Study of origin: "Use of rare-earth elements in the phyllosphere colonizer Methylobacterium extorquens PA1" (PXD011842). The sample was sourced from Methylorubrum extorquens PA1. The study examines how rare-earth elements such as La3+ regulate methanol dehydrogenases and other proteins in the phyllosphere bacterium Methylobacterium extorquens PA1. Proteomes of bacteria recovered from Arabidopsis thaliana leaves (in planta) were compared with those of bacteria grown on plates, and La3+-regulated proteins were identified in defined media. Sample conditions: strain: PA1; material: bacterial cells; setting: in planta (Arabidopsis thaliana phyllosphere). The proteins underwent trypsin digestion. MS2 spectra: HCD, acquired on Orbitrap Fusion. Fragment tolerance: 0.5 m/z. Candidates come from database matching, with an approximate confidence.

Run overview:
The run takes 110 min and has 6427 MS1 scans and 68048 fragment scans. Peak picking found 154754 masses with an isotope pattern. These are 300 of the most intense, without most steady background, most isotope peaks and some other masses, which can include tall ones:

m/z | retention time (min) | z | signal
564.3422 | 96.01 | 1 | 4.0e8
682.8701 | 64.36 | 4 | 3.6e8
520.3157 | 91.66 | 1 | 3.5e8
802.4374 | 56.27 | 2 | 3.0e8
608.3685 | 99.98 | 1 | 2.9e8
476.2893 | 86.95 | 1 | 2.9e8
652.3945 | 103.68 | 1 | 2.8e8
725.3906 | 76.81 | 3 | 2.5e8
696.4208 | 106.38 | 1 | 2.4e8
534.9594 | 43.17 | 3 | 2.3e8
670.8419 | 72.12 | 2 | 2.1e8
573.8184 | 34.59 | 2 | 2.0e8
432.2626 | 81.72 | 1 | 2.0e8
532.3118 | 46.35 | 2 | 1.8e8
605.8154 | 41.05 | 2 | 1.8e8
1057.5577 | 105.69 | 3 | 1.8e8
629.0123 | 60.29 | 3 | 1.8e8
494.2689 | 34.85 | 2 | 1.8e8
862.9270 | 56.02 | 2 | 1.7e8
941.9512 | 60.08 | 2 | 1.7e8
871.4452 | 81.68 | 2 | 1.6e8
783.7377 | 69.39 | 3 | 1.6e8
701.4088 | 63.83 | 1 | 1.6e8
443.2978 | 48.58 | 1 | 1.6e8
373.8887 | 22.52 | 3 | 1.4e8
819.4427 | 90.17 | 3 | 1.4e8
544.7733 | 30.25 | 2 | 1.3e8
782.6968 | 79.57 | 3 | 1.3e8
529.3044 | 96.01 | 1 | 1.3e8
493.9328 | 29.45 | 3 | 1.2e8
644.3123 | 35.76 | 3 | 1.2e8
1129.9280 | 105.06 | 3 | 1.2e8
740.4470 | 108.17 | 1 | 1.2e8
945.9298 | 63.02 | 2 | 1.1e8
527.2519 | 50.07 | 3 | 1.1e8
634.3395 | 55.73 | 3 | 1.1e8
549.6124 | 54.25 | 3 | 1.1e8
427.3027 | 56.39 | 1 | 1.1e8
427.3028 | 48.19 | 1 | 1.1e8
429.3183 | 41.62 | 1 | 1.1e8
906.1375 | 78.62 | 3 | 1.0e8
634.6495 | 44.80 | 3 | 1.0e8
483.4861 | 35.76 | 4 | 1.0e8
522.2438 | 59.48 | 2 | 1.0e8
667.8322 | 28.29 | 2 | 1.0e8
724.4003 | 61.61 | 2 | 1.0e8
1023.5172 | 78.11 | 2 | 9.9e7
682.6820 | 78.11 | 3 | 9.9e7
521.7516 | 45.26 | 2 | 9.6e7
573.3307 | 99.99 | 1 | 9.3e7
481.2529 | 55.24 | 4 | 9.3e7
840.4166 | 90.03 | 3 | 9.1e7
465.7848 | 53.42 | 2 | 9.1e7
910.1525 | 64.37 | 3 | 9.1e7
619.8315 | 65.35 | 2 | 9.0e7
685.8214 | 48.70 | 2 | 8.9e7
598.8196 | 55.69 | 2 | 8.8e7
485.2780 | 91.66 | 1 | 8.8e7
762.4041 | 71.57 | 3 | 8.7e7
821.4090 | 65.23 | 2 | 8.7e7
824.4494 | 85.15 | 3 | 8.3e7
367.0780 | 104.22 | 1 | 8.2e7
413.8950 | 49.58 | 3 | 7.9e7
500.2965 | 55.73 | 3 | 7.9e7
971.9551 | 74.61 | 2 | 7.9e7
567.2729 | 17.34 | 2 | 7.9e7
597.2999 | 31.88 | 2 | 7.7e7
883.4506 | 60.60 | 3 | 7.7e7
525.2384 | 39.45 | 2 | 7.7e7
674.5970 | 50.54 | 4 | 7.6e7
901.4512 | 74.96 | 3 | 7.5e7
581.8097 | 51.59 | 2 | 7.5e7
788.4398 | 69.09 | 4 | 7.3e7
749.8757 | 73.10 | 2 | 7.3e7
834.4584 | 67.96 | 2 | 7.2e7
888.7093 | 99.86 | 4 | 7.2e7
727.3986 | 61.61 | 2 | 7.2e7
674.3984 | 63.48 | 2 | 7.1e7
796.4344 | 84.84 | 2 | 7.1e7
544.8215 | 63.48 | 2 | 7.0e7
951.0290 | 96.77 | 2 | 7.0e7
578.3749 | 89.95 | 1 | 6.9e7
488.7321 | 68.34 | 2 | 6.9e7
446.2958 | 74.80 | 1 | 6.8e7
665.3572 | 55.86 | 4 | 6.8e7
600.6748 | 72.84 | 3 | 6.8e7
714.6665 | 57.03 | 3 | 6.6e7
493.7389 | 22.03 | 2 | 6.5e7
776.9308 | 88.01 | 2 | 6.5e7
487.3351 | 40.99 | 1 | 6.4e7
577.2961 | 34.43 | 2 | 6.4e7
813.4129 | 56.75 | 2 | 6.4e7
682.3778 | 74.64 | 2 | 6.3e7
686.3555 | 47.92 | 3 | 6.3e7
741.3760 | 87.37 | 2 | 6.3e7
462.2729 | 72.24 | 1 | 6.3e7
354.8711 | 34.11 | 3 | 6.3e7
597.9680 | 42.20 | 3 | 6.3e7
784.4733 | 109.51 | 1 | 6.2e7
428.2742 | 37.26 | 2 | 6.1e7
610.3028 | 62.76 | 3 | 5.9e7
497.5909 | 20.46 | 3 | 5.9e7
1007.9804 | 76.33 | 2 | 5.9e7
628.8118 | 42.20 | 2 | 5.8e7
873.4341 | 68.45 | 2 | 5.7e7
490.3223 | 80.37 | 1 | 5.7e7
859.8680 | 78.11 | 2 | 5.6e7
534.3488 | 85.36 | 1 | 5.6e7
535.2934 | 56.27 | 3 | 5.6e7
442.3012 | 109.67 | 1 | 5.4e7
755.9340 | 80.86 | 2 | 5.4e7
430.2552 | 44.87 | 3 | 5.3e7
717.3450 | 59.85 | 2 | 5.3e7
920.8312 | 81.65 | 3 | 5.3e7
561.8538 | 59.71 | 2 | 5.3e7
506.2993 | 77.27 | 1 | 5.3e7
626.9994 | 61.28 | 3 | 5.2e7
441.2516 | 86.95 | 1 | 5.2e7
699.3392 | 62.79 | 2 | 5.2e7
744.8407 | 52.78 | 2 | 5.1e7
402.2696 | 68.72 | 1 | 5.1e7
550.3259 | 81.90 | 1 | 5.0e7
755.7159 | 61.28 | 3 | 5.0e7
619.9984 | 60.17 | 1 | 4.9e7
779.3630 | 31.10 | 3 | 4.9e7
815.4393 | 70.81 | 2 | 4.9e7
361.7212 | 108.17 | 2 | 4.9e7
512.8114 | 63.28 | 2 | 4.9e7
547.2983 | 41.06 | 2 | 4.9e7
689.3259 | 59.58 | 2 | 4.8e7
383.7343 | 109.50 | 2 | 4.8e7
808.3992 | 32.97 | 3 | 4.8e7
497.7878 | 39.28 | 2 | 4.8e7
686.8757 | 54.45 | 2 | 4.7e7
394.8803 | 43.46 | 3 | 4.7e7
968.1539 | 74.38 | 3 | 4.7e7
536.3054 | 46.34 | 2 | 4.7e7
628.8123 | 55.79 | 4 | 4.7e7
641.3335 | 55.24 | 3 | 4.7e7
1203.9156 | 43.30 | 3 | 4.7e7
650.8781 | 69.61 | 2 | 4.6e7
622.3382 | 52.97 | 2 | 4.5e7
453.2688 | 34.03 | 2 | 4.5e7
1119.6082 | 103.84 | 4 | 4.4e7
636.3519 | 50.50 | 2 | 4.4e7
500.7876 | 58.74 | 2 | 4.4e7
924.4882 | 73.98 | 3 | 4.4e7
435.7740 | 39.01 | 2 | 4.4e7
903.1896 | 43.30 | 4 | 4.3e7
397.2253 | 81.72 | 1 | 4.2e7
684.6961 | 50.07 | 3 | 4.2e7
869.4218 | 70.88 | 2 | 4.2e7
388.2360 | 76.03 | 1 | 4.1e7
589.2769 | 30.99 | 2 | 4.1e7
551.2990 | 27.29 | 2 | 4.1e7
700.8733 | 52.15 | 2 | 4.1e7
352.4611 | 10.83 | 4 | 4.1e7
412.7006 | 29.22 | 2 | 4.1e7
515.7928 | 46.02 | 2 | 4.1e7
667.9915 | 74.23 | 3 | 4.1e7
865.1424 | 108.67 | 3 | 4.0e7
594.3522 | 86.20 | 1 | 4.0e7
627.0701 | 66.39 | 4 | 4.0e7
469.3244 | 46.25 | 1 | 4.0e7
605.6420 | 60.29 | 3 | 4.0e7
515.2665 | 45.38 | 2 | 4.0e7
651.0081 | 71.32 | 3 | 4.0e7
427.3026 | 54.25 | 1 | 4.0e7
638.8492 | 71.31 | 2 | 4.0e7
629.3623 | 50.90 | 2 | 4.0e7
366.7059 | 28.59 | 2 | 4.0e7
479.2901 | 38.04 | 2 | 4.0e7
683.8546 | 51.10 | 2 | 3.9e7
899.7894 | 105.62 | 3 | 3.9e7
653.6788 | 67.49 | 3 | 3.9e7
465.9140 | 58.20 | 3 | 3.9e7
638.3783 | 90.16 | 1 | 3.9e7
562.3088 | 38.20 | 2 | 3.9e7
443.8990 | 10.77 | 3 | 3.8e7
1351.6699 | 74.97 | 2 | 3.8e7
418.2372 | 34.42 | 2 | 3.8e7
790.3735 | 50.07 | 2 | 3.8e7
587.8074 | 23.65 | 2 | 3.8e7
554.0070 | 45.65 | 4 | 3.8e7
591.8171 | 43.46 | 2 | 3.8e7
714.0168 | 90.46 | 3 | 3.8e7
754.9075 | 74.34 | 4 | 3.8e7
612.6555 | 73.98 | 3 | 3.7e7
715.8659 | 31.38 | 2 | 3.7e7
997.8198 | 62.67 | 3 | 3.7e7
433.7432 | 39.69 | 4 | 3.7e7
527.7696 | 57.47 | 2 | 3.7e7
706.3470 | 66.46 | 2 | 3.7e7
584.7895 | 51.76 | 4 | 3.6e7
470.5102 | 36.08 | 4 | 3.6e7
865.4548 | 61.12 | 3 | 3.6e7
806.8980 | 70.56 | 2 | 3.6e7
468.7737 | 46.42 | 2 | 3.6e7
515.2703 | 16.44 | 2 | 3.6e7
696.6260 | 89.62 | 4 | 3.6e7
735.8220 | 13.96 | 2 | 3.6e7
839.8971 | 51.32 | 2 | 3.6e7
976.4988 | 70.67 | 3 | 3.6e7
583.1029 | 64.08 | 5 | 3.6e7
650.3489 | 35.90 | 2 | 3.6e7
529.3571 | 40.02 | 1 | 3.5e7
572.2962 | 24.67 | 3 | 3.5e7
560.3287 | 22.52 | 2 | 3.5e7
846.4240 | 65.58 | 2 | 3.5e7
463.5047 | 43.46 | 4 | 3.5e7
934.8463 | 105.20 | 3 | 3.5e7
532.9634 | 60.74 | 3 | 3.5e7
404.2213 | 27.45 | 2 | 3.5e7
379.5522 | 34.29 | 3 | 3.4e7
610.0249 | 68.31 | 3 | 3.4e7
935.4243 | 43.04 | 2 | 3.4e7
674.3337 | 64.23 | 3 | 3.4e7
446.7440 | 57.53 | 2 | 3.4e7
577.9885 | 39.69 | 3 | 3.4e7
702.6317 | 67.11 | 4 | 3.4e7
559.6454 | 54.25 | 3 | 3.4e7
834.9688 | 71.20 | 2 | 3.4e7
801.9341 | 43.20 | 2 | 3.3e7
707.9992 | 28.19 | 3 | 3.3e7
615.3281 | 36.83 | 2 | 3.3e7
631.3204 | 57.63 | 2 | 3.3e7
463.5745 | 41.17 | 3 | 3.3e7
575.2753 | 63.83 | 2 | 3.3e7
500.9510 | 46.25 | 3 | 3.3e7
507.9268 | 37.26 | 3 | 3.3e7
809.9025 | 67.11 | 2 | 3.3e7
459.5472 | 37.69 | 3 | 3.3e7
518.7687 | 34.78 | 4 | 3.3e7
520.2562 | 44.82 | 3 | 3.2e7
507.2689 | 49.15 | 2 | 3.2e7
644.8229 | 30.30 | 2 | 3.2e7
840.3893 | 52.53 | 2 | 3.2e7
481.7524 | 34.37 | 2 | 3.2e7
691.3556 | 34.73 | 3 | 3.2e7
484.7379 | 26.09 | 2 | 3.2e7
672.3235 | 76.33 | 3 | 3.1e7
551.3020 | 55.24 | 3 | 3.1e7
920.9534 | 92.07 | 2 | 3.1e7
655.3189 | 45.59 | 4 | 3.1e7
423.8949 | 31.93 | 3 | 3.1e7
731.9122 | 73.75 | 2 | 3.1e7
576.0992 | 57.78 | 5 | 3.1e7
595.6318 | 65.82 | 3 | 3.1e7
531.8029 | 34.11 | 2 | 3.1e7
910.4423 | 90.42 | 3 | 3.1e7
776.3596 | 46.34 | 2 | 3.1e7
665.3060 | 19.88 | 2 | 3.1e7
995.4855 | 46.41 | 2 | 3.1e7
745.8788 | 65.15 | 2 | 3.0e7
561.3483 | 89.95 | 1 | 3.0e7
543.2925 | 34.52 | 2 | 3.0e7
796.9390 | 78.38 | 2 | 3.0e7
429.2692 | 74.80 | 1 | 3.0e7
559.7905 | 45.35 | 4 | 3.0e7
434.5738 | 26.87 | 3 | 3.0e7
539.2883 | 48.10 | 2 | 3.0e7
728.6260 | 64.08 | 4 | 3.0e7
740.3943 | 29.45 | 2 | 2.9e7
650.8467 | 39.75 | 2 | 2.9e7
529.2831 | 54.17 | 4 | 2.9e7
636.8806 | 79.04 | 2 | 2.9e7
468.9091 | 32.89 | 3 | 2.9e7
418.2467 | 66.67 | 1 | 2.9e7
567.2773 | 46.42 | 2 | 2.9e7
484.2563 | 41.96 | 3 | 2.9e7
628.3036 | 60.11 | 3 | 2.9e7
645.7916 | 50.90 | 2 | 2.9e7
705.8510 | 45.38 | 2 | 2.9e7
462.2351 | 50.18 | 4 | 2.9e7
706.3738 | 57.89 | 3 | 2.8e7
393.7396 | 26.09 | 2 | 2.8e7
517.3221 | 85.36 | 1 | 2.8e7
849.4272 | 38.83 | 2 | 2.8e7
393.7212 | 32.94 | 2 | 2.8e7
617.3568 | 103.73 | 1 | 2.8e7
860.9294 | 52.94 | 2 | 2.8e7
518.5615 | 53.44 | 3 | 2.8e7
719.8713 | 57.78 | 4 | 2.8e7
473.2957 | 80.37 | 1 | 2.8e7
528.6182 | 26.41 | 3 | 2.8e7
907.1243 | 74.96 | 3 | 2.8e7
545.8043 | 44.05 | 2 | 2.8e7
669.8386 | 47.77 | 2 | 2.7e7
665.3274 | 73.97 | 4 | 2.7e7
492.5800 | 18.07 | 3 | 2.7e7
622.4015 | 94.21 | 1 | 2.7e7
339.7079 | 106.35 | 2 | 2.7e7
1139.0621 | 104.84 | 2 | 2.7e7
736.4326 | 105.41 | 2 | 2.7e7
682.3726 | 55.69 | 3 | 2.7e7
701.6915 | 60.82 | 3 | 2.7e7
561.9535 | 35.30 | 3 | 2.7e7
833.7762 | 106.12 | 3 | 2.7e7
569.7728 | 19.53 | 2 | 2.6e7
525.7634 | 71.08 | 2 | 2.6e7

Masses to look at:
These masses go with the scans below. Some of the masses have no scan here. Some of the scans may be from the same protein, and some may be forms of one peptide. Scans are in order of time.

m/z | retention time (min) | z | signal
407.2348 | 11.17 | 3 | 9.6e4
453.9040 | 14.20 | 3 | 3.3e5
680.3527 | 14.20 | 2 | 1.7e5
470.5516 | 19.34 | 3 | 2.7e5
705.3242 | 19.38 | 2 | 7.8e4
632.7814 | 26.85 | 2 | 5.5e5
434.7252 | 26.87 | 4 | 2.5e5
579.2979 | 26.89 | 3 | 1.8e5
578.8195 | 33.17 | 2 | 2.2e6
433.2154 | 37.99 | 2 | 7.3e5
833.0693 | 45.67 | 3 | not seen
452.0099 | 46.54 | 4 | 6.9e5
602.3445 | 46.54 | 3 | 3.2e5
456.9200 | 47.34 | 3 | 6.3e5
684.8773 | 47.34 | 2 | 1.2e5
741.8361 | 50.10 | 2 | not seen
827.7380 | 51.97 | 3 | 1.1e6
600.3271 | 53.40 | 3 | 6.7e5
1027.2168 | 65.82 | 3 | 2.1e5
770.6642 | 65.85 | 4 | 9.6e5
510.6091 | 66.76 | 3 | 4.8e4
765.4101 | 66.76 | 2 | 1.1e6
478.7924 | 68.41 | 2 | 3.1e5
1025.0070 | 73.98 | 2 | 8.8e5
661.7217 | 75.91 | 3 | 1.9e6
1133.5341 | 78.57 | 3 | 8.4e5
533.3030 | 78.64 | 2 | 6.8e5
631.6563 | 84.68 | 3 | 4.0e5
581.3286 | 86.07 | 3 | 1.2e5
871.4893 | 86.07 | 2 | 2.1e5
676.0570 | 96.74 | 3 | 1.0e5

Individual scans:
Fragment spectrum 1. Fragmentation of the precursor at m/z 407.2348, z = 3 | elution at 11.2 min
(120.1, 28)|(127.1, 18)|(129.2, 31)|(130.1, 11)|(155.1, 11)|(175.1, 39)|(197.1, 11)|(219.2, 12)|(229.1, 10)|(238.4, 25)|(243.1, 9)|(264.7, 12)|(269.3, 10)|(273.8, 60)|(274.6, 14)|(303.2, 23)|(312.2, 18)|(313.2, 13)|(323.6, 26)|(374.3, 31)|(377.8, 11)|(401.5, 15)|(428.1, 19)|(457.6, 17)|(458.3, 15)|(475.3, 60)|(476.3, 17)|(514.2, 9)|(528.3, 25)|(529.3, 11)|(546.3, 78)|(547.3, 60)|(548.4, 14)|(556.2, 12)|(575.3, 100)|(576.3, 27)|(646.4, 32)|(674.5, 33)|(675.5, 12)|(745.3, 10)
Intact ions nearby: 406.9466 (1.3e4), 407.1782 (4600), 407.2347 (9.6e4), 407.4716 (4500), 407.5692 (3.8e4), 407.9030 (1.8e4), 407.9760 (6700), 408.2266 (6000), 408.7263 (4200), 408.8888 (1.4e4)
Call: VRDGFVATAKR
Confidence in the match: secure
From: Putative NADH:flavin oxidoreductase/NADH oxidase (TK0001_3627, A0A2N9ASC7, Methylorubrum extorquens)
Marked peaks: 175.1 y1 | 303.2 y2 | 374.3 y3 | 475.3 y4 | 238.4 y4 2+ | 546.3 y5 | 273.8 y5 2+ | 428.1 b4 | 575.3 b5 | 745.3 b7 | 528.3 y5-H2O | 401.5 precursor-H2O 3+ | 120.1 immonium F | 476.3 y4 isotope | 529.3 y5-H2O isotope | 576.3 b5 isotope

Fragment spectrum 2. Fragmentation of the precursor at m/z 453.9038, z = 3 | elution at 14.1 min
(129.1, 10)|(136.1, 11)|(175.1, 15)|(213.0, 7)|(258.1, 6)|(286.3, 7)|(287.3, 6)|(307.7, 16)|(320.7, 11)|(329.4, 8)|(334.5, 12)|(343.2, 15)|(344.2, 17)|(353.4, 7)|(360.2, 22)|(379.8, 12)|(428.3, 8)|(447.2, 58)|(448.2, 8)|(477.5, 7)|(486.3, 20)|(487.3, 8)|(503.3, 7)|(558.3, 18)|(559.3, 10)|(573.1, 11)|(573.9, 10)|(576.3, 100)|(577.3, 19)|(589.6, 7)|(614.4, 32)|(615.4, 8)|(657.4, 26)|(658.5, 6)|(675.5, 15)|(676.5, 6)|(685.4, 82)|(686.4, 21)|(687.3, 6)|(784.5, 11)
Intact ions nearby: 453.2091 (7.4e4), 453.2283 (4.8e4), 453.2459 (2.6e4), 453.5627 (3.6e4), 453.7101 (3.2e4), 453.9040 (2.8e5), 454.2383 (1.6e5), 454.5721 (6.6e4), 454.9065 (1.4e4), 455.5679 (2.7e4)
Call: TRVEQAVESGQR
Confidence in the match: secure
From: L,D-transpeptidase family protein (KEC54_08040, A0A1P8QIM4, Methylorubrum extorquens)
Marked peaks: 175.1 y1 | 360.2 y3 | 447.2 y4 | 576.3 y5 | 675.5 y6 | 258.1 b2 | 486.3 b4 | 614.4 b5 | 307.7 b5 2+ | 685.4 b6 | 784.5 b7 | 558.3 y5-H2O | 343.2 b6 2+ or y3-NH3 | 448.2 y4 isotope | 487.3 b4 isotope | 577.3 y5 isotope | 615.4 b5 isotope | 676.5 y6 isotope | 686.4 b6 isotope

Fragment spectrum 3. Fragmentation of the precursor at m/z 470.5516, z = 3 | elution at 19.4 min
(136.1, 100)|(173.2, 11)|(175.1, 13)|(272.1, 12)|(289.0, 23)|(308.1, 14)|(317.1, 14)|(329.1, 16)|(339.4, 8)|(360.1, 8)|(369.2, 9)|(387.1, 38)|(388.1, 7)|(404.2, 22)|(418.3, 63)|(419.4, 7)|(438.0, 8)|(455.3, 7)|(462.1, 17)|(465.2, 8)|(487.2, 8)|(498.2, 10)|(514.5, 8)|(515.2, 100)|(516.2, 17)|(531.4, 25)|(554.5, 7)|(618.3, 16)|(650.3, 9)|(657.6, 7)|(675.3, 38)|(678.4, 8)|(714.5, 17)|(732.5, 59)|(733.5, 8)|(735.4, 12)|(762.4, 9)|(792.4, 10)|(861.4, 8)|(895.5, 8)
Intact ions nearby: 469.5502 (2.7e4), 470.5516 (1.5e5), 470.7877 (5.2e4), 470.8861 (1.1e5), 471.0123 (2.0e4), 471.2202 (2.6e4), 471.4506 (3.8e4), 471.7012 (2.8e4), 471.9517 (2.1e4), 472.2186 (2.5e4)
Call: RDDQYGGSLENR
Confidence in the match: secure
From: Putative NADH:flavin oxidoreductase/NADH oxidase (TK0001_3627, A0A2N9ASC7, Methylorubrum extorquens)
Marked peaks: 175.1 y1 | 418.3 y3 | 531.4 y4 | 618.3 y5 | 675.3 y6 | 732.5 y7 | 895.5 y8 | 272.1 b2 | 387.1 b3 | 515.2 b4 | 678.4 b5 | 735.4 b6 | 792.4 b7 | 329.1 y6-H2O 2+ | 369.2 b3-H2O | 498.2 b4-NH3 | 650.3 a5 | 136.1 immonium Y | 388.1 b3 isotope | 419.4 y3 isotope | 516.2 b4 isotope | 733.5 y7 isotope

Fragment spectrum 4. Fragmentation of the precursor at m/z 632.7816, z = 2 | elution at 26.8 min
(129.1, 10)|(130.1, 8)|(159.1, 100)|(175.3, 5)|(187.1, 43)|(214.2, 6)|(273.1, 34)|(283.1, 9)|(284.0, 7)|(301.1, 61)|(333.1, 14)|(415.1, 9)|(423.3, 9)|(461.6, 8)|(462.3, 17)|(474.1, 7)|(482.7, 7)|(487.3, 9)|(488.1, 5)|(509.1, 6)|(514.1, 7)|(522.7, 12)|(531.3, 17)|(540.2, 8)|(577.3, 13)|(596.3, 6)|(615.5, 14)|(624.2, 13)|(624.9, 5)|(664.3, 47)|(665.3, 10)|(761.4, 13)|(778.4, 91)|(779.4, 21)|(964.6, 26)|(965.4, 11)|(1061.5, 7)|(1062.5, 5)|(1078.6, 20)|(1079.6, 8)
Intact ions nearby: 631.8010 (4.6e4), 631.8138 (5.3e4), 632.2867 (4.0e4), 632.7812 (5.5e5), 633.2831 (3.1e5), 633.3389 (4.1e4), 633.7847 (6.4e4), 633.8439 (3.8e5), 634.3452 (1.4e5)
Call: SVNWNSDEGTR
Confidence in the match: secure
From: L,D-transpeptidase family protein (KEC54_08040, A0A1P8QIM4, Methylorubrum extorquens)
Marked peaks: 175.3 y1 | 462.3 y4 | 577.3 y5 | 664.3 y6 | 778.4 y7 | 964.6 y8 | 482.7 y8 2+ | 1078.6 y9 | 187.1 b2 | 301.1 b3 | 487.3 b4 | 761.4 y7-NH3 | 1061.5 y9-NH3 | 283.1 b3-H2O | 273.1 a3 | 333.1 y3 or y6 2+ | 665.3 y6 isotope | 779.4 y7 isotope | 965.4 y8 isotope | 1079.6 y9 isotope

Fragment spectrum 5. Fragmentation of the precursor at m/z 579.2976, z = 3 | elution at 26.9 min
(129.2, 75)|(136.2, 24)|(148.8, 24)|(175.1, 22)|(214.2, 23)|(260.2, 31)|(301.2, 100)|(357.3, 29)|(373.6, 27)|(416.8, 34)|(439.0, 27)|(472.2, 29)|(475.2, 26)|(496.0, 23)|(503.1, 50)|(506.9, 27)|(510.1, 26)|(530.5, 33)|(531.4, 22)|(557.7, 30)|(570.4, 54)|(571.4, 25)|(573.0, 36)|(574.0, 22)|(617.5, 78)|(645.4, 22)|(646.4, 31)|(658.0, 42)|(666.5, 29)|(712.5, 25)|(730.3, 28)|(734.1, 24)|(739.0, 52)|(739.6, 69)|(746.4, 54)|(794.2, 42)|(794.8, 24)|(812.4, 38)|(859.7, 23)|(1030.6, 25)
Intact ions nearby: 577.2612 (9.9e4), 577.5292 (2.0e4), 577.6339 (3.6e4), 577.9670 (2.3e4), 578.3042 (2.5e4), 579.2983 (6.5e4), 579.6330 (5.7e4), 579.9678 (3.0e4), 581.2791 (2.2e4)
Call: MQKDPNYLTDNKIR
Confidence in the match: secure
From: L,D-transpeptidase family protein (KEC54_08040, A0A1P8QIM4, Methylorubrum extorquens)
Marked peaks: 175.1 y1 | 530.5 y4 | 645.4 y5 | 746.4 y6 | 859.7 y7 | 617.5 y10 2+ | 739.0 y12 2+ | 260.2 b2 | 503.1 b4 | 496.0 b8 2+ | 475.2 a4 | 373.6 y6 2+ or y9-H2O 3+ | 136.2 immonium Y

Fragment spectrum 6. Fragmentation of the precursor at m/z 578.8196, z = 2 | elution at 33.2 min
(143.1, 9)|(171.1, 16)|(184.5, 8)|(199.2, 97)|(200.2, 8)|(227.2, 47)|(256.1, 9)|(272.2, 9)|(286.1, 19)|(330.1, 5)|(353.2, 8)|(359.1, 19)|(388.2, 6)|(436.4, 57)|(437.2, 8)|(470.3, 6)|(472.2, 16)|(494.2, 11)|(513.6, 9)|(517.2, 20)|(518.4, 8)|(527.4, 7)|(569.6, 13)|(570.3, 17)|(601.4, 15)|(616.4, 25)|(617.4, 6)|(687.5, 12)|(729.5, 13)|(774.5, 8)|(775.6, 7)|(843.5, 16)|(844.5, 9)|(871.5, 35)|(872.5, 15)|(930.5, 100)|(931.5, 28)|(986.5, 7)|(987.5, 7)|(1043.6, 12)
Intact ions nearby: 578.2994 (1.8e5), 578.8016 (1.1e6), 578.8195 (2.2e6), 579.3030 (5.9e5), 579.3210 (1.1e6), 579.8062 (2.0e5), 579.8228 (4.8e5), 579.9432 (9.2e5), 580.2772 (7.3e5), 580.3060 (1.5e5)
Call: ILSGGQEISPR
Confidence in the match: secure
From: L,D-transpeptidase family protein (KEC54_08040, A0A1P8QIM4, Methylorubrum extorquens)
Marked peaks: 272.2 y2 | 359.1 y3 | 472.2 y4 | 601.4 y5 | 729.5 y6 | 843.5 y8 | 930.5 y9 | 1043.6 y10 | 227.2 b2 | 353.2 b4-H2O | 199.2 a2 | 286.1 a3 | 569.6 precursor-H2O 2+ | 844.5 y8 isotope | 931.5 y9 isotope

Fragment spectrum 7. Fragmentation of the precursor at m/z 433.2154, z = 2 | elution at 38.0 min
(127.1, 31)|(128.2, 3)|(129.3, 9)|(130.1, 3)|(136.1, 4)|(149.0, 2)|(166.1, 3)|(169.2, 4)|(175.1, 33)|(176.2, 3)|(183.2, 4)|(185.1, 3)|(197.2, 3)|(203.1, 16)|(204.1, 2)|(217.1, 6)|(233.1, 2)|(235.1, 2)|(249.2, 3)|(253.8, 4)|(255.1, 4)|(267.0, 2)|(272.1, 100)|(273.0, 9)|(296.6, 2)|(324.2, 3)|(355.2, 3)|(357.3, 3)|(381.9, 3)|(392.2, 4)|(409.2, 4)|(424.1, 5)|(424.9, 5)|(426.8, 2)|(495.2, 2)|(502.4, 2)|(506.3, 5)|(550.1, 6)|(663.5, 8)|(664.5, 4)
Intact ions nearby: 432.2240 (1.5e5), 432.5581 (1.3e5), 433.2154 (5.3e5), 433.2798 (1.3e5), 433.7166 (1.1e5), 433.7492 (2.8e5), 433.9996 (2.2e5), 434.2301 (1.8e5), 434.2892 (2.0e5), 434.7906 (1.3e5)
Call: AMLYDPR
Confidence in the match: probable
From: Putative NADH:flavin oxidoreductase/NADH oxidase (TK0001_3627, A0A2N9ASC7, Methylorubrum extorquens)
Marked peaks: 272.1 y2 | 550.1 y4 | 203.1 b2 | 255.1 y2-NH3 | 185.1 b2-H2O | 175.1 y1 or a2 | 136.1 immonium Y

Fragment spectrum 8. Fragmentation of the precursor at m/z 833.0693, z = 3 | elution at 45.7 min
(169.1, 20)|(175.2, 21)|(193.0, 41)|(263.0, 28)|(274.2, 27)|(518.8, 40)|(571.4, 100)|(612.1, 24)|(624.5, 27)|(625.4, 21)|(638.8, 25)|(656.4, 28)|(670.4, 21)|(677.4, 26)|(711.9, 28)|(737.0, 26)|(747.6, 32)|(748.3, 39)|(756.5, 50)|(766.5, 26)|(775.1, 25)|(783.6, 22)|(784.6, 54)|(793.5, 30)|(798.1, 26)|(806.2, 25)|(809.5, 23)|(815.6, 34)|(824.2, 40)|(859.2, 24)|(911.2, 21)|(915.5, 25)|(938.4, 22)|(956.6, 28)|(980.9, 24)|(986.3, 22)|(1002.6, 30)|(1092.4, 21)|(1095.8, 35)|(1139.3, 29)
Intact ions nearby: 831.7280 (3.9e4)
Call: HGLSQTGQM(ox)SPATQAAMNVPAEVR
Confidence in the match: probable
From: L,D-transpeptidase family protein (KEC54_08040, A0A1P8QIM4, Methylorubrum extorquens)
Marked peaks: 175.2 y1 | 274.2 y2 | 571.4 y5 | 670.4 y6 | 784.6 y7 | 915.5 y8 | 1095.8 y21 2+ | 624.5 b6 | 809.5 b8 | 956.6 b9 | 756.5 b15 2+ | 766.5 y7-H2O | 938.4 b9-H2O | 711.9 b14-H2O 2+ | 747.6 b15-H2O 2+

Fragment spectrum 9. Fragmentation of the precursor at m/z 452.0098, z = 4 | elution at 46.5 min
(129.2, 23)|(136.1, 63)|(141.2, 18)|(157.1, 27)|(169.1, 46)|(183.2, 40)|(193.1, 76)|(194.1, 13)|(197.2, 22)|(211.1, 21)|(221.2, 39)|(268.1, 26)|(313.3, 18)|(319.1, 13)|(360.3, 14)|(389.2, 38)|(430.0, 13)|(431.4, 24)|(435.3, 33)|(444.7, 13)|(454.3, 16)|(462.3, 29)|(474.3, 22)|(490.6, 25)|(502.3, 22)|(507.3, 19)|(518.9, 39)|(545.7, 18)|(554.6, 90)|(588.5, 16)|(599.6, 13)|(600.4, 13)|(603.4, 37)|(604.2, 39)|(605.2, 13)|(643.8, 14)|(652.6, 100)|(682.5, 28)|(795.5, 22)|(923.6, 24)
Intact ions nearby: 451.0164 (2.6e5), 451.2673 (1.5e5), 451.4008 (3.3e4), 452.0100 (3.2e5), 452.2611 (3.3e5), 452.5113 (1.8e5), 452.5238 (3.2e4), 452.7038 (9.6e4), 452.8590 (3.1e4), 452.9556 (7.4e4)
Call: GYAPIPVAIQINHAGRK
Confidence in the match: secure
From: Putative NADH:flavin oxidoreductase/NADH oxidase (TK0001_3627, A0A2N9ASC7, Methylorubrum extorquens)
Marked peaks: 360.3 y3 | 431.4 y4 | 682.5 y6 | 795.5 y7 | 923.6 y8 | 462.3 y8 2+ | 518.9 y9 2+ | 554.6 y10 2+ | 604.2 y11 2+ | 652.6 y12 2+ | 435.3 y12 3+ | 221.2 b2 | 389.2 b4 | 502.3 b5 | 129.2 y1-H2O | 193.1 a2 | 474.3 a5 | 136.1 immonium Y

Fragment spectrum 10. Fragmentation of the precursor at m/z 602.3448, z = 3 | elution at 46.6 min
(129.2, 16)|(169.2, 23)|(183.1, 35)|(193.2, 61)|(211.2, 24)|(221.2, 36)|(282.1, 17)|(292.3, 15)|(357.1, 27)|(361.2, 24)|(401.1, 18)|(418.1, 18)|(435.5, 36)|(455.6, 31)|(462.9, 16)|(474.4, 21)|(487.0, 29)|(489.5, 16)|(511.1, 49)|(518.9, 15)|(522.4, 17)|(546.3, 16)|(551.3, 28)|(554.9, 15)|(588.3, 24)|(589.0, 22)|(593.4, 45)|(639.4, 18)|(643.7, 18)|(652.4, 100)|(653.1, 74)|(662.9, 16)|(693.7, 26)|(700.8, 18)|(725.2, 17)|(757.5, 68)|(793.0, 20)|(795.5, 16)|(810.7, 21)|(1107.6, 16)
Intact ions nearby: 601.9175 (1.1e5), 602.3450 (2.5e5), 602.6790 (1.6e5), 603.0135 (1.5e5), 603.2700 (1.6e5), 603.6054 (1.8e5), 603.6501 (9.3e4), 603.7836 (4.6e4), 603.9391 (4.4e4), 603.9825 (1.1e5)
The same neutral mass as scan 9, at another charge and at about the same time. Recurring here: that scan's b2, y7, y9 2+, y12 2+ and y12 3+.
Call: GYAPIPVAIQINHAGRK
Confidence in the match: probable
From: Putative NADH:flavin oxidoreductase/NADH oxidase (TK0001_3627, A0A2N9ASC7, Methylorubrum extorquens)
Marked peaks: 795.5 y7 | 518.9 y9 2+ | 1107.6 y10 | 652.4 y12 2+ | 435.5 y12 3+ | 757.5 y14 2+ | 793.0 y15 2+ | 221.2 b2 | 292.3 b3 | 129.2 y1-H2O | 551.3 y5-NH3 | 193.2 a2 | 361.2 a4

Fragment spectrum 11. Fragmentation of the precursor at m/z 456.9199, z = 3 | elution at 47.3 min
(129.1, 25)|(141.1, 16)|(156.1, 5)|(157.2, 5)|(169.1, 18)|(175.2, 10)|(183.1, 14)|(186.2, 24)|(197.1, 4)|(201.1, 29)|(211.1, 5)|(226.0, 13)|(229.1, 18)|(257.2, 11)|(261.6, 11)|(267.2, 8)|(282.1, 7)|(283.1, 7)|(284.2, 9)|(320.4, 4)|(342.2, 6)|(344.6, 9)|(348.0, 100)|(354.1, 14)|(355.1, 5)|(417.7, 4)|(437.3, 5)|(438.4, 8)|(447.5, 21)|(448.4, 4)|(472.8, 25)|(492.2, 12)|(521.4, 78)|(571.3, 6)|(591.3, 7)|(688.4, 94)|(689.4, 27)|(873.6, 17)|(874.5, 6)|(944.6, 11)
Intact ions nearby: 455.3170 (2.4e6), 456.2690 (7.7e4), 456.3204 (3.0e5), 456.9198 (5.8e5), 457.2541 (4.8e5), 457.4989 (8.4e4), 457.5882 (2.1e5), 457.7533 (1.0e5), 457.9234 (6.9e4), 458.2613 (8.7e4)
Call: EVVPAGKPVWMR
Confidence in the match: secure
From: Putative NADH:flavin oxidoreductase/NADH oxidase (TK0001_3627, A0A2N9ASC7, Methylorubrum extorquens)
Marked peaks: 175.2 y1 | 492.2 y3 | 591.3 y4 | 688.4 y5 | 873.6 y7 | 437.3 y7 2+ | 944.6 y8 | 472.8 y8 2+ | 521.4 y9 2+ | 348.0 y9 3+ | 229.1 b2 | 157.2 y1-H2O | 211.1 b2-H2O | 201.1 a2 | 689.4 y5 isotope | 874.5 y7 isotope

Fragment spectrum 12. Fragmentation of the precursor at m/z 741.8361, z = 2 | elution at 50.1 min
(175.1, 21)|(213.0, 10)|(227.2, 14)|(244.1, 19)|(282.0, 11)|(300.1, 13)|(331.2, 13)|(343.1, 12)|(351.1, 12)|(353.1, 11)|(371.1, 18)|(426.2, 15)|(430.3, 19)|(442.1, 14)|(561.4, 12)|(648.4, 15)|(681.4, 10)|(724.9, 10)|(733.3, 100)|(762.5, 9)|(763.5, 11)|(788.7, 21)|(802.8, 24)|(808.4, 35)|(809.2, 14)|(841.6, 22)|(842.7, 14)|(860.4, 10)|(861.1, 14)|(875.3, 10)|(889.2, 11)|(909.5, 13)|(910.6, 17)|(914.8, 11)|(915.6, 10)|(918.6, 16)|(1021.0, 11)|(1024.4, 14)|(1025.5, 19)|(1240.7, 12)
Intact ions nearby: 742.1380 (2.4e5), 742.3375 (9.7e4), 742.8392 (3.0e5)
Call: QDSGADFNSMGVVR
Confidence in the match: secure
From: L,D-transpeptidase family protein (KEC54_08040, A0A1P8QIM4, Methylorubrum extorquens)
Marked peaks: 175.1 y1 | 430.3 y4 | 561.4 y5 | 648.4 y6 | 762.5 y7 | 909.5 y8 | 1024.4 y9 | 244.1 b2 | 331.2 b3 | 227.2 b2-NH3 | 371.1 b4-NH3 | 442.1 b5-NH3

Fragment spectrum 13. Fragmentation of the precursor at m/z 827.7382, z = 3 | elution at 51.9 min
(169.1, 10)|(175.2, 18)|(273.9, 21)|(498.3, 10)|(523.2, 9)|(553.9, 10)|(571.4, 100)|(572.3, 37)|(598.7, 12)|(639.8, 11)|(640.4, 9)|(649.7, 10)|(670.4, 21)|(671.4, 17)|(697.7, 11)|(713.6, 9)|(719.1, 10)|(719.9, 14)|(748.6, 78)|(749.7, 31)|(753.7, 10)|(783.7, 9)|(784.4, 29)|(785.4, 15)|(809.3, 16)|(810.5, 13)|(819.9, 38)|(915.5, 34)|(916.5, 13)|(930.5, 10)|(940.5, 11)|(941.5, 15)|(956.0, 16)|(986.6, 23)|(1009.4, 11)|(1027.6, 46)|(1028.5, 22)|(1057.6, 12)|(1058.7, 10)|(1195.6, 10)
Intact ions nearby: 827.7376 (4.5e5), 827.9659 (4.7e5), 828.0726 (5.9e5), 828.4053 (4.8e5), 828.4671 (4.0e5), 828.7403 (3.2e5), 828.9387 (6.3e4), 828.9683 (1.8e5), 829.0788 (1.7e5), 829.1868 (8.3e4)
Compared with scan 8, the neutral mass is about 15.99 Da lighter. Recurring here: that scan's b8, y1, y5, y6, y7 and y8. Shifted by that mass, divided by the ion's charge: that scan's b9 to 940.5, b15 2+ to 748.6.
Call: HGLSQTGQMSPATQAAMNVPAEVR
Confidence in the match: secure
From: L,D-transpeptidase family protein (KEC54_08040, A0A1P8QIM4, Methylorubrum extorquens)
Marked peaks: 175.2 y1 | 571.4 y5 | 670.4 y6 | 784.4 y7 | 915.5 y8 | 986.6 y9 | 1057.6 y10 | 523.2 b5 | 809.3 b8 | 940.5 b9 | 1027.6 b10 | 1195.6 b12 | 598.7 b12 2+ | 748.6 b15 2+ | 956.0 b19 2+ | 719.1 y14-H2O 2+ | 1009.4 b10-H2O | 639.8 b13-H2O 2+ | 572.3 y5 isotope | 785.4 y7 isotope | 916.5 y8 isotope | 1028.5 b10 isotope | 1058.7 y10 isotope

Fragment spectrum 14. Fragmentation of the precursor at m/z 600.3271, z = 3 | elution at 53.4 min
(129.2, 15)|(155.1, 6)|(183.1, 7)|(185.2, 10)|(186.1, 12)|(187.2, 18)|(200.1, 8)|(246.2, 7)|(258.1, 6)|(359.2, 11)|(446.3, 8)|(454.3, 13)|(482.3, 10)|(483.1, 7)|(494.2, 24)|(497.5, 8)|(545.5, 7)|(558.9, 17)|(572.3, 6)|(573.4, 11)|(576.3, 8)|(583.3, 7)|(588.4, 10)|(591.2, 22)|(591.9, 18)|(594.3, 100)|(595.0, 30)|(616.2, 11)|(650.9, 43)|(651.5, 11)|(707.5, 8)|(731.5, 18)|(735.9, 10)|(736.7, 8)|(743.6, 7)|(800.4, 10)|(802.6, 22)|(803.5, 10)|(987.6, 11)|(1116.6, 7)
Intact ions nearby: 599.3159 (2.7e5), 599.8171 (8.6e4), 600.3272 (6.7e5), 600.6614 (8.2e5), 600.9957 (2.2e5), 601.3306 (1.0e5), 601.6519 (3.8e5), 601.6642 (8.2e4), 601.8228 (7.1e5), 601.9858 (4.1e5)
Call: QAEGILAEGKADAVSLAR
Confidence in the match: secure
From: Putative NADH:flavin oxidoreductase/NADH oxidase (TK0001_3627, A0A2N9ASC7, Methylorubrum extorquens)
Marked peaks: 246.2 y2 | 359.2 y3 | 446.3 y4 | 545.5 y5 | 616.2 y6 | 731.5 y7 | 802.6 y8 | 987.6 y10 | 494.2 y10 2+ | 1116.6 y11 | 558.9 y11 2+ | 650.9 y13 2+ | 707.5 y14 2+ | 735.9 y15 2+ | 800.4 y16 2+ | 200.1 b2 | 183.1 b2-NH3 | 482.3 b5-NH3 | 583.3 b12-H2O 2+ | 803.5 y8 isotope

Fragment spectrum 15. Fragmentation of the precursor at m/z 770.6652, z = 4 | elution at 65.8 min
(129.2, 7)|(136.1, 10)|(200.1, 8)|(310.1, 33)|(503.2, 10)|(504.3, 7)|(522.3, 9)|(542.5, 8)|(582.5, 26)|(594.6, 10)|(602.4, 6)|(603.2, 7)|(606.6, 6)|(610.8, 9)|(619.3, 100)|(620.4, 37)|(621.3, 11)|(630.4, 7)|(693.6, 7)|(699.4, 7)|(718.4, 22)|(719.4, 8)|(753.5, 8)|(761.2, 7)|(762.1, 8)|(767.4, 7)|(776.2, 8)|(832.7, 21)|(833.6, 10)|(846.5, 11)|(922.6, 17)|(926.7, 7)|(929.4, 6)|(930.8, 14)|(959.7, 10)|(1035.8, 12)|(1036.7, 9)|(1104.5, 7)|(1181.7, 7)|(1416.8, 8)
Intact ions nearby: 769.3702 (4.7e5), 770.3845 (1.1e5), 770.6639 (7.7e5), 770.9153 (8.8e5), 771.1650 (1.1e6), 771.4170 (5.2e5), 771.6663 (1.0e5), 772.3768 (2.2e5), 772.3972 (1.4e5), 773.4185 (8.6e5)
Call: GAAAIHVSTGGLSTAQKIPVGPGYQVPFAER
Confidence in the match: probable
From: Putative NADH:flavin oxidoreductase/NADH oxidase (TK0001_3627, A0A2N9ASC7, Methylorubrum extorquens)
Marked peaks: 522.3 y4 | 619.3 y5 | 310.1 y5 2+ | 718.4 y6 | 846.5 y7 | 582.5 y10 2+ | 610.8 y11 2+ | 1416.8 y13 | 129.2 b2 | 200.1 b3 | 922.6 b11 | 776.2 b17 2+ | 832.7 b18 2+ | 930.8 b20 2+ | 1181.7 b25 2+ | 503.2 b6-H2O | 136.1 immonium Y | 719.4 y6 isotope

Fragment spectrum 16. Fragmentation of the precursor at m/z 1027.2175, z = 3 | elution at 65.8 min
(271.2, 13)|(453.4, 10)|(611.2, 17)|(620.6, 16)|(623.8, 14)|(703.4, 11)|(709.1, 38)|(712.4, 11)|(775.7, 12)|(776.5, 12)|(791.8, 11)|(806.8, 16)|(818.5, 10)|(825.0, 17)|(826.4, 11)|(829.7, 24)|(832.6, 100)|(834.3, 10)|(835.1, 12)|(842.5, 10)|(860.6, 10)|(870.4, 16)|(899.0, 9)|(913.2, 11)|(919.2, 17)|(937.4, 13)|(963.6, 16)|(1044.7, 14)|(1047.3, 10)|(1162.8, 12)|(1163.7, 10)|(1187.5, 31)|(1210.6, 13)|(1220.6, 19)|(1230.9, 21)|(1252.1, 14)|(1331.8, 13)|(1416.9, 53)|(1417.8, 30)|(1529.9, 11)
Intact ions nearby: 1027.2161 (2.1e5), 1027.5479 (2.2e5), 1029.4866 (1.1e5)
Same neutral mass as scan 15, at another charge and at about the same time. Recurring here: scan 15's b18 2+, y11 2+ and y13.
Call: GAAAIHVSTGGLSTAQKIPVGPGYQVPFAER
Confidence in the match: probable
From: Putative NADH:flavin oxidoreductase/NADH oxidase (TK0001_3627, A0A2N9ASC7, Methylorubrum extorquens)
Marked peaks: 1220.6 y11 | 611.2 y11 2+ | 1416.9 y13 | 709.1 y13 2+ | 1529.9 y14 | 829.7 y15 2+ | 1187.5 y23 2+ | 1230.9 y24 2+ | 937.4 y27 3+ | 271.2 b4 | 620.6 b7 | 712.4 b16 2+ | 832.6 b18 2+ | 1417.8 y13 isotope

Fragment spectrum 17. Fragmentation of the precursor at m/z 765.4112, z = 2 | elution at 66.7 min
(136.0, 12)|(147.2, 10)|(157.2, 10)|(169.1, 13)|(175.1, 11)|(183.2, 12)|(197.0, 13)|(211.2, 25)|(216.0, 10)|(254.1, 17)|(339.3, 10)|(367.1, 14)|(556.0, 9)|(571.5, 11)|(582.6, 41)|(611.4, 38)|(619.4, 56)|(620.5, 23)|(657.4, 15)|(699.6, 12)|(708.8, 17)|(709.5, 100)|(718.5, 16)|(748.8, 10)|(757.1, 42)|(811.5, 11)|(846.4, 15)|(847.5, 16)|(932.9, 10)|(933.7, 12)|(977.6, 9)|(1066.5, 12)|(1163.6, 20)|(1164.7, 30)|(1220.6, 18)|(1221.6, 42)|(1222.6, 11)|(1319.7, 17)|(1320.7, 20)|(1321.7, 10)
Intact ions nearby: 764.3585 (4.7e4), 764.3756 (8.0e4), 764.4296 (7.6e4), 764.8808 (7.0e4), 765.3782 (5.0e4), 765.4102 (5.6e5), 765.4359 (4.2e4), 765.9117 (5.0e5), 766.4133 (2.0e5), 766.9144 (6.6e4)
Compared with scan 15, the neutral mass is about 1549.82 Da lighter. The peaks in common include scan 15's y5, y6, y7 and y10 2+.
Call: IPVGPGYQVPFAER
Confidence in the match: secure
From: Putative NADH:flavin oxidoreductase/NADH oxidase (TK0001_3627, A0A2N9ASC7, Methylorubrum extorquens)
Marked peaks: 175.1 y1 | 619.4 y5 | 718.5 y6 | 846.4 y7 | 1066.5 y9 | 1163.6 y10 | 582.6 y10 2+ | 1220.6 y11 | 1319.7 y12 | 211.2 b2 | 157.2 y1-H2O | 183.2 a2 | 339.3 a4 | 136.0 immonium Y | 620.5 y5 isotope

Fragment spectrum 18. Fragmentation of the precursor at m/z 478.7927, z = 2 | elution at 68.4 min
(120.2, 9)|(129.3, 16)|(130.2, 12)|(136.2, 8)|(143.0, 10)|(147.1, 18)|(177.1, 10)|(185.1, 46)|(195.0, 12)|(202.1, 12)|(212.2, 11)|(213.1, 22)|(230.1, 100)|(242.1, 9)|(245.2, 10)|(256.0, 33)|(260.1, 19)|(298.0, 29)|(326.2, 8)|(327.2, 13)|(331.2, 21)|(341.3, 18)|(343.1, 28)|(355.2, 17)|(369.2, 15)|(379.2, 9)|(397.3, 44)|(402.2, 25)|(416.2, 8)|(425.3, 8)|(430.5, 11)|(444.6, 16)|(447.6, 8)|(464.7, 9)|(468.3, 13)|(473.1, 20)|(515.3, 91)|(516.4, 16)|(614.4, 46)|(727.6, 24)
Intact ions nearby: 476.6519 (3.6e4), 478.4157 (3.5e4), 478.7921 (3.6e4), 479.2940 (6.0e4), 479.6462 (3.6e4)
Call: DNLVLAALK
Confidence in the match: secure
From: DUF1989 domain-containing protein (TK0001_1814, A0A2N9AM24, Methylorubrum extorquens)
Marked peaks: 147.1 y1 | 260.1 y2 | 331.2 y3 | 402.2 y4 | 515.3 y5 | 614.4 y6 | 727.6 y7 | 230.1 b2 | 343.1 b3 | 242.1 y2-H2O | 213.1 b2-NH3 | 326.2 b3-NH3 | 202.1 a2 or y4 2+ | 516.4 y5 isotope

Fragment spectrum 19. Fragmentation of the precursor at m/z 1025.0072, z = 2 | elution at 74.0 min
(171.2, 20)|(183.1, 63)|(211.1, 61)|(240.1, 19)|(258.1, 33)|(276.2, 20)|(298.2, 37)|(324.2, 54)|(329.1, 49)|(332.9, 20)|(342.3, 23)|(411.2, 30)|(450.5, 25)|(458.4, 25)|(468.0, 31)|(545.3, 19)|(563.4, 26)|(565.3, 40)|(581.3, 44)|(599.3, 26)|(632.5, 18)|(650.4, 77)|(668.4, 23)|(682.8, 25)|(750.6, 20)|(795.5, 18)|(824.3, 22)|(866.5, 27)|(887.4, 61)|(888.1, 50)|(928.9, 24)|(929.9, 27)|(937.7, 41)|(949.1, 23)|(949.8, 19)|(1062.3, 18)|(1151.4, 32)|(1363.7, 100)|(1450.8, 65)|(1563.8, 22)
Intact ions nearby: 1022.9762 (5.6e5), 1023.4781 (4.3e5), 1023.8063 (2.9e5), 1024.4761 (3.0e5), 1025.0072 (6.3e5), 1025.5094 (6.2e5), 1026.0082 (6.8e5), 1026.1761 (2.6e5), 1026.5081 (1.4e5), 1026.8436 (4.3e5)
Call: SSTPILSPDTIAATESMAEK
Confidence in the match: probable
From: L,D-transpeptidase family protein (KEC54_08040, A0A1P8QIM4, Methylorubrum extorquens)
Marked peaks: 565.3 y5 | 795.5 y7 | 866.5 y8 | 937.7 y9 | 1363.7 y13 | 682.8 y13 2+ | 1450.8 y14 | 1563.8 y15 | 887.4 y17 2+ | 599.3 b6 | 258.1 b3-H2O | 668.4 b7-H2O | 458.4 a5 | 276.2 b3 or y2

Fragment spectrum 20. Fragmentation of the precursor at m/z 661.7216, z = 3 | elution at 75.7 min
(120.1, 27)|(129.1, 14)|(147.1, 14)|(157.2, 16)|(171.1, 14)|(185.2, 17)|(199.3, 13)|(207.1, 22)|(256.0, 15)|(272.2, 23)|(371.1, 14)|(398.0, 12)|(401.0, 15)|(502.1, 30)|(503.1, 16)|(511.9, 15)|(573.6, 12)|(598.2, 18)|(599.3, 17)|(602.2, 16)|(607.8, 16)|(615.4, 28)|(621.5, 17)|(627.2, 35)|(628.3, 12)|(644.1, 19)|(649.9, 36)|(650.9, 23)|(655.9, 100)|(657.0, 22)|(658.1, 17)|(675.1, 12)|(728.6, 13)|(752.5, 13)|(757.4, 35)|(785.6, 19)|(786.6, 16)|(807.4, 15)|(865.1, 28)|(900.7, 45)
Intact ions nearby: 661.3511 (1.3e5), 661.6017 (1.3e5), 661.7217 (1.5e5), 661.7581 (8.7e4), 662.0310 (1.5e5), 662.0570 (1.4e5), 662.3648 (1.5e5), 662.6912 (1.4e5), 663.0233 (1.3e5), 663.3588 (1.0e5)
Call: IKAETGLTTIAVGLITEPR
Confidence in the match: probable
From: Putative NADH:flavin oxidoreductase/NADH oxidase (TK0001_3627, A0A2N9ASC7, Methylorubrum extorquens)
Marked peaks: 272.2 y2 | 401.0 y3 | 502.1 y4 | 615.4 y5 | 728.6 y6 | 785.6 y7 | 598.2 y5-NH3 | 157.2 b3 2+ or y1-H2O | 655.9 precursor-H2O 3+

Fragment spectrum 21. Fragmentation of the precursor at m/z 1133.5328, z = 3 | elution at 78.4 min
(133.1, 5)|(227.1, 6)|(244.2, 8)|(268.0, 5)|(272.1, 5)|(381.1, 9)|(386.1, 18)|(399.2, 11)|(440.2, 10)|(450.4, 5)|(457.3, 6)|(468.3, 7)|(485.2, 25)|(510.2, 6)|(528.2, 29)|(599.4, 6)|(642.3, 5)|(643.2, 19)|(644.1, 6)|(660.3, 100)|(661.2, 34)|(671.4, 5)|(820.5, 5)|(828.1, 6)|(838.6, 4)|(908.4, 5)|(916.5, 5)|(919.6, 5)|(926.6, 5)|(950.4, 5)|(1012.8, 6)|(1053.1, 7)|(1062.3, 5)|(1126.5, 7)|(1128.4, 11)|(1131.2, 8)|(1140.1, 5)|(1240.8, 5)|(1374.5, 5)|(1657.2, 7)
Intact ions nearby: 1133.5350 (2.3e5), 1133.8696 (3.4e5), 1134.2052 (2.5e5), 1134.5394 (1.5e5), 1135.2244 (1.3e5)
Call: DGVNVPSTIEAPTPVASAASTRPEVYEPGDEEN
Confidence in the match: uncertain
From: L,D-transpeptidase family protein (KEC54_08040, A0A1P8QIM4, Methylorubrum extorquens), if the peptide is right
Marked peaks: 133.1 y1 | 660.3 y6 | 272.1 b3 | 386.1 b4 | 485.2 b5 | 1012.8 b10 | 642.3 y6-H2O | 643.2 y6-NH3 | 468.3 b5-NH3 | 457.3 a5 | 644.1 y6-NH3 isotope | 661.2 y6 isotope

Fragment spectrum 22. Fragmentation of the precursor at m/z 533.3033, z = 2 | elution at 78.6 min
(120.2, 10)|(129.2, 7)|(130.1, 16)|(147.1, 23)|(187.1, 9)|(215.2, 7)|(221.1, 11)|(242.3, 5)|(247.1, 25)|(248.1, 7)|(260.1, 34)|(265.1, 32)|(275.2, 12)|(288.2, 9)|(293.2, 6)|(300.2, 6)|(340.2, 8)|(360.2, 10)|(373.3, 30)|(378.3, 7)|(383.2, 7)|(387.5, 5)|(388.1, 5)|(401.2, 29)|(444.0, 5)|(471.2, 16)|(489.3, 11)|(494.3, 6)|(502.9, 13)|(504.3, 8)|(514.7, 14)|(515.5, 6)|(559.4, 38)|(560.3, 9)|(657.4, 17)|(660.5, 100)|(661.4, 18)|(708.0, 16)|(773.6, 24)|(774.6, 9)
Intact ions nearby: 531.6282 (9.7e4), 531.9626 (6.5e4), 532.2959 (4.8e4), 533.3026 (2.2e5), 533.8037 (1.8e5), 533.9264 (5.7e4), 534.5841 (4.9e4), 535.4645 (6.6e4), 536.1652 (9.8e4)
Call: EYITWLLK
Confidence in the match: secure
From: L,D-transpeptidase family protein (KEC54_08040, A0A1P8QIM4, Methylorubrum extorquens)
Marked peaks: 147.1 y1 | 260.1 y2 | 373.3 y3 | 559.4 y4 | 660.5 y5 | 773.6 y6 | 387.5 y6 2+ | 293.2 b2 | 129.2 y1-H2O | 130.1 y1-NH3 | 242.3 y2-H2O | 275.2 b2-H2O | 388.1 b3-H2O | 489.3 b4-H2O | 265.1 a2 | 560.3 y4 isotope | 661.4 y5 isotope | 774.6 y6 isotope

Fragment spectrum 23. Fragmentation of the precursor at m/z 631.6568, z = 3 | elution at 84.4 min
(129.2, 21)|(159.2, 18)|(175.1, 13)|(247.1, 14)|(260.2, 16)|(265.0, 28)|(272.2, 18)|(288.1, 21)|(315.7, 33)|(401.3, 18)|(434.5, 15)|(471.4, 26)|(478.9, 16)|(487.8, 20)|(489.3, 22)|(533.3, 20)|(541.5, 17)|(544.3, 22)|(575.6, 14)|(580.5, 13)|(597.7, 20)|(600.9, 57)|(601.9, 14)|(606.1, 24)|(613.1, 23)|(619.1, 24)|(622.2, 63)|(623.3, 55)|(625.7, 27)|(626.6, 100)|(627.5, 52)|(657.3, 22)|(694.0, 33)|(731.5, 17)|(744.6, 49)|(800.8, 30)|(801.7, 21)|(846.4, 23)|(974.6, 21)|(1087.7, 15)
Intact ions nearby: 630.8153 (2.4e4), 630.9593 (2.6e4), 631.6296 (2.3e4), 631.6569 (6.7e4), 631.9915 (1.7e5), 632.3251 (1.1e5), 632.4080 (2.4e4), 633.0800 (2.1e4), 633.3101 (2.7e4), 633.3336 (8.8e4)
Relative to scan 22, the neutral mass is about 827.36 Da heavier. Shifted by that mass, divided by the ion's charge: scan 22's y1 to 974.6 (y8 here), y2 to 1087.7 (y9 here), y6 2+ to 800.8 (y13 2+ here).
Call: EYITWLLKDTPGWDR
Confidence in the match: secure
From: L,D-transpeptidase family protein (KEC54_08040, A0A1P8QIM4, Methylorubrum extorquens)
Marked peaks: 175.1 y1 | 533.3 y4 | 315.7 y5 2+ | 731.5 y6 | 846.4 y7 | 974.6 y8 | 487.8 y8 2+ | 1087.7 y9 | 544.3 y9 2+ | 600.9 y10 2+ | 401.3 y10 3+ | 694.0 y11 2+ | 744.6 y12 2+ | 800.8 y13 2+ | 272.2 y2-H2O | 478.9 y8-H2O 2+ | 489.3 b4-H2O | 625.7 precursor-H2O 3+ | 159.2 immonium W

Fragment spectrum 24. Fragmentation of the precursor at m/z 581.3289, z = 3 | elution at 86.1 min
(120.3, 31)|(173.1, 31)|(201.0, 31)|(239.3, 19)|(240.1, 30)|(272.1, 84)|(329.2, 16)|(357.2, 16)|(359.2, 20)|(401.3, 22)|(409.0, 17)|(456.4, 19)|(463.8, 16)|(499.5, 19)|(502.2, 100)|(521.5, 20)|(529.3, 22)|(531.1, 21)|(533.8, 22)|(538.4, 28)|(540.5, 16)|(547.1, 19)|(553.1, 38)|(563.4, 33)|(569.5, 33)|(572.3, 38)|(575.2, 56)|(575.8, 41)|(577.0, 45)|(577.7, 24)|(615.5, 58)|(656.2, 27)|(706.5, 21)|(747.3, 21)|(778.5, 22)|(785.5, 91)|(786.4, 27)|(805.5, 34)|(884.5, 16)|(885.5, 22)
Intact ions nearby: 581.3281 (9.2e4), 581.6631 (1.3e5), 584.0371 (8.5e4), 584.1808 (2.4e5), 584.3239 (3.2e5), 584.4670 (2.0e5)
Against scan 20, the neutral mass is about 241.18 Da lighter. Shared peaks include scan 20's y2, y3, y4, y5 and y7.
Call: AETGLTTIAVGLITEPR
Confidence in the match: secure
From: Putative NADH:flavin oxidoreductase/NADH oxidase (TK0001_3627, A0A2N9ASC7, Methylorubrum extorquens)
Marked peaks: 272.1 y2 | 401.3 y3 | 502.2 y4 | 615.5 y5 | 785.5 y7 | 884.5 y8 | 201.0 b2 | 359.2 b4 | 656.2 b7-H2O | 173.1 a2 | 786.4 y7 isotope

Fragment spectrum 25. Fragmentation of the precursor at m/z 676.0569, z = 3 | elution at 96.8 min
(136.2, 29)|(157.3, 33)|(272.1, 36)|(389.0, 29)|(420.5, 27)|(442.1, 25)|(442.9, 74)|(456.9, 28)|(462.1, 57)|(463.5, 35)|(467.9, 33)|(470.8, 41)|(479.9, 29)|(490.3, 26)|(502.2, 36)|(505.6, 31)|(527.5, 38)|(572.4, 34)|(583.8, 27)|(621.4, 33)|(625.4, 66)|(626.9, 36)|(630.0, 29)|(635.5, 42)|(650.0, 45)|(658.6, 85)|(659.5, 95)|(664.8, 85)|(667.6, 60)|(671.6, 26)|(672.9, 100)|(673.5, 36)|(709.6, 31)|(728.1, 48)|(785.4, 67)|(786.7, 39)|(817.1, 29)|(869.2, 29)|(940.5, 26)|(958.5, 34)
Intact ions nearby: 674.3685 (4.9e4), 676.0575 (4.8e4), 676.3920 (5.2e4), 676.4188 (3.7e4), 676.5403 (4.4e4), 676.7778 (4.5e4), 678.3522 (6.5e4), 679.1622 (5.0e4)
Call: (carb)-IKAETGLTTIAVGLITEPR
Confidence in the match: outside chance
From: Putative NADH:flavin oxidoreductase/NADH oxidase (TK0001_3627, A0A2N9ASC7, Methylorubrum extorquens), if the peptide is right
Marked peaks: 272.1 y2 | 502.2 y4 | 785.4 y7 | 442.9 y8 2+ | 958.5 b9 | 479.9 b9 2+ | 621.4 b12 2+ | 650.0 b13 2+ | 625.4 b6-H2O | 940.5 b9-H2O | 869.2 b17-H2O 2+

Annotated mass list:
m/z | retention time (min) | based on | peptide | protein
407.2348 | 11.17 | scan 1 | VRDGFVATAKR | Putative NADH:flavin oxidoreductase/NADH oxidase (A0A2N9ASC7)
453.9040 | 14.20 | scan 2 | TRVEQAVESGQR | L,D-transpeptidase family protein (A0A1P8QIM4)
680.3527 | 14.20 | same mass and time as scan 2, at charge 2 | TRVEQAVESGQR | L,D-transpeptidase family protein (A0A1P8QIM4)
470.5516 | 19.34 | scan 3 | RDDQYGGSLENR | Putative NADH:flavin oxidoreductase/NADH oxidase (A0A2N9ASC7)
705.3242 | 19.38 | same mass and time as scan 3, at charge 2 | RDDQYGGSLENR | Putative NADH:flavin oxidoreductase/NADH oxidase (A0A2N9ASC7)
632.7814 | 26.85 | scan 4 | SVNWNSDEGTR | L,D-transpeptidase family protein (A0A1P8QIM4)
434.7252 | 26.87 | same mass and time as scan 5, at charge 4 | MQKDPNYLTDNKIR | L,D-transpeptidase family protein (A0A1P8QIM4)
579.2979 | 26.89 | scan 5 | MQKDPNYLTDNKIR | L,D-transpeptidase family protein (A0A1P8QIM4)
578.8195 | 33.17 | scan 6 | ILSGGQEISPR | L,D-transpeptidase family protein (A0A1P8QIM4)
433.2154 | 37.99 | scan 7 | AMLYDPR | Putative NADH:flavin oxidoreductase/NADH oxidase (A0A2N9ASC7)
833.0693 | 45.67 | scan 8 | HGLSQTGQM(ox)SPATQAAMNVPAEVR | L,D-transpeptidase family protein (A0A1P8QIM4)
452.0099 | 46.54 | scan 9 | GYAPIPVAIQINHAGRK | Putative NADH:flavin oxidoreductase/NADH oxidase (A0A2N9ASC7)
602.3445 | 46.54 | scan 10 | GYAPIPVAIQINHAGRK | Putative NADH:flavin oxidoreductase/NADH oxidase (A0A2N9ASC7)
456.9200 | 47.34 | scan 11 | EVVPAGKPVWMR | Putative NADH:flavin oxidoreductase/NADH oxidase (A0A2N9ASC7)
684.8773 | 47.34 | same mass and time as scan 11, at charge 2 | EVVPAGKPVWMR | Putative NADH:flavin oxidoreductase/NADH oxidase (A0A2N9ASC7)
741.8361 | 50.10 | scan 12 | QDSGADFNSMGVVR | L,D-transpeptidase family protein (A0A1P8QIM4)
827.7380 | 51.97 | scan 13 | HGLSQTGQMSPATQAAMNVPAEVR | L,D-transpeptidase family protein (A0A1P8QIM4)
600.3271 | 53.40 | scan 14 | QAEGILAEGKADAVSLAR | Putative NADH:flavin oxidoreductase/NADH oxidase (A0A2N9ASC7)
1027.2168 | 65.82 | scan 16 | GAAAIHVSTGGLSTAQKIPVGPGYQVPFAER | Putative NADH:flavin oxidoreductase/NADH oxidase (A0A2N9ASC7)
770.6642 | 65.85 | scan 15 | GAAAIHVSTGGLSTAQKIPVGPGYQVPFAER | Putative NADH:flavin oxidoreductase/NADH oxidase (A0A2N9ASC7)
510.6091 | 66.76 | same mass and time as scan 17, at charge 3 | IPVGPGYQVPFAER | Putative NADH:flavin oxidoreductase/NADH oxidase (A0A2N9ASC7)
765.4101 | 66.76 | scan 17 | IPVGPGYQVPFAER | Putative NADH:flavin oxidoreductase/NADH oxidase (A0A2N9ASC7)
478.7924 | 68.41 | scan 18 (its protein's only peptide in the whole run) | DNLVLAALK | DUF1989 domain-containing protein (A0A2N9AM24) (rests on one peptide)
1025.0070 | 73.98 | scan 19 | SSTPILSPDTIAATESMAEK | L,D-transpeptidase family protein (A0A1P8QIM4)
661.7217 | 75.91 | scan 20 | IKAETGLTTIAVGLITEPR | Putative NADH:flavin oxidoreductase/NADH oxidase (A0A2N9ASC7)
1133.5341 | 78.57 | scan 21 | DGVNVPSTIEAPTPVASAASTRPEVYEPGDEEN (uncertain) | L,D-transpeptidase family protein (A0A1P8QIM4), if the peptide is right
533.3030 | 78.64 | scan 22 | EYITWLLK | L,D-transpeptidase family protein (A0A1P8QIM4)
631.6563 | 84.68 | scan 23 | EYITWLLKDTPGWDR | L,D-transpeptidase family protein (A0A1P8QIM4)
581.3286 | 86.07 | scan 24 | AETGLTTIAVGLITEPR | Putative NADH:flavin oxidoreductase/NADH oxidase (A0A2N9ASC7)
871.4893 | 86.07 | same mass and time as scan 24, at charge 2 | AETGLTTIAVGLITEPR | Putative NADH:flavin oxidoreductase/NADH oxidase (A0A2N9ASC7)
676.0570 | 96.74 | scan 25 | (carb)-IKAETGLTTIAVGLITEPR (only a guess) | Putative NADH:flavin oxidoreductase/NADH oxidase (A0A2N9ASC7), if the peptide is right

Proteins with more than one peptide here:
- Scans 1, 3, 7, 9, 10, 11, 14, 15, 16, 17, 20 and 24: 10 peptides of Putative NADH:flavin oxidoreductase/NADH oxidase (TK0001_3627, A0A2N9ASC7, Methylorubrum extorquens). These scans cover residues 92-108, 157-167, 197-208, 221-232 and 259-333 of its 372 residues. Scan 25 may belong here too.
- Scans 2, 4, 5, 6, 8, 12, 13, 19, 22 and 23: 9 peptides of L,D-transpeptidase family protein (KEC54_08040, A0A1P8QIM4, Methylorubrum extorquens). These scans cover residues 54-73, 139-162, 248-283, 288-301 and 340-366 of its 434 residues. Scan 21 may belong here too.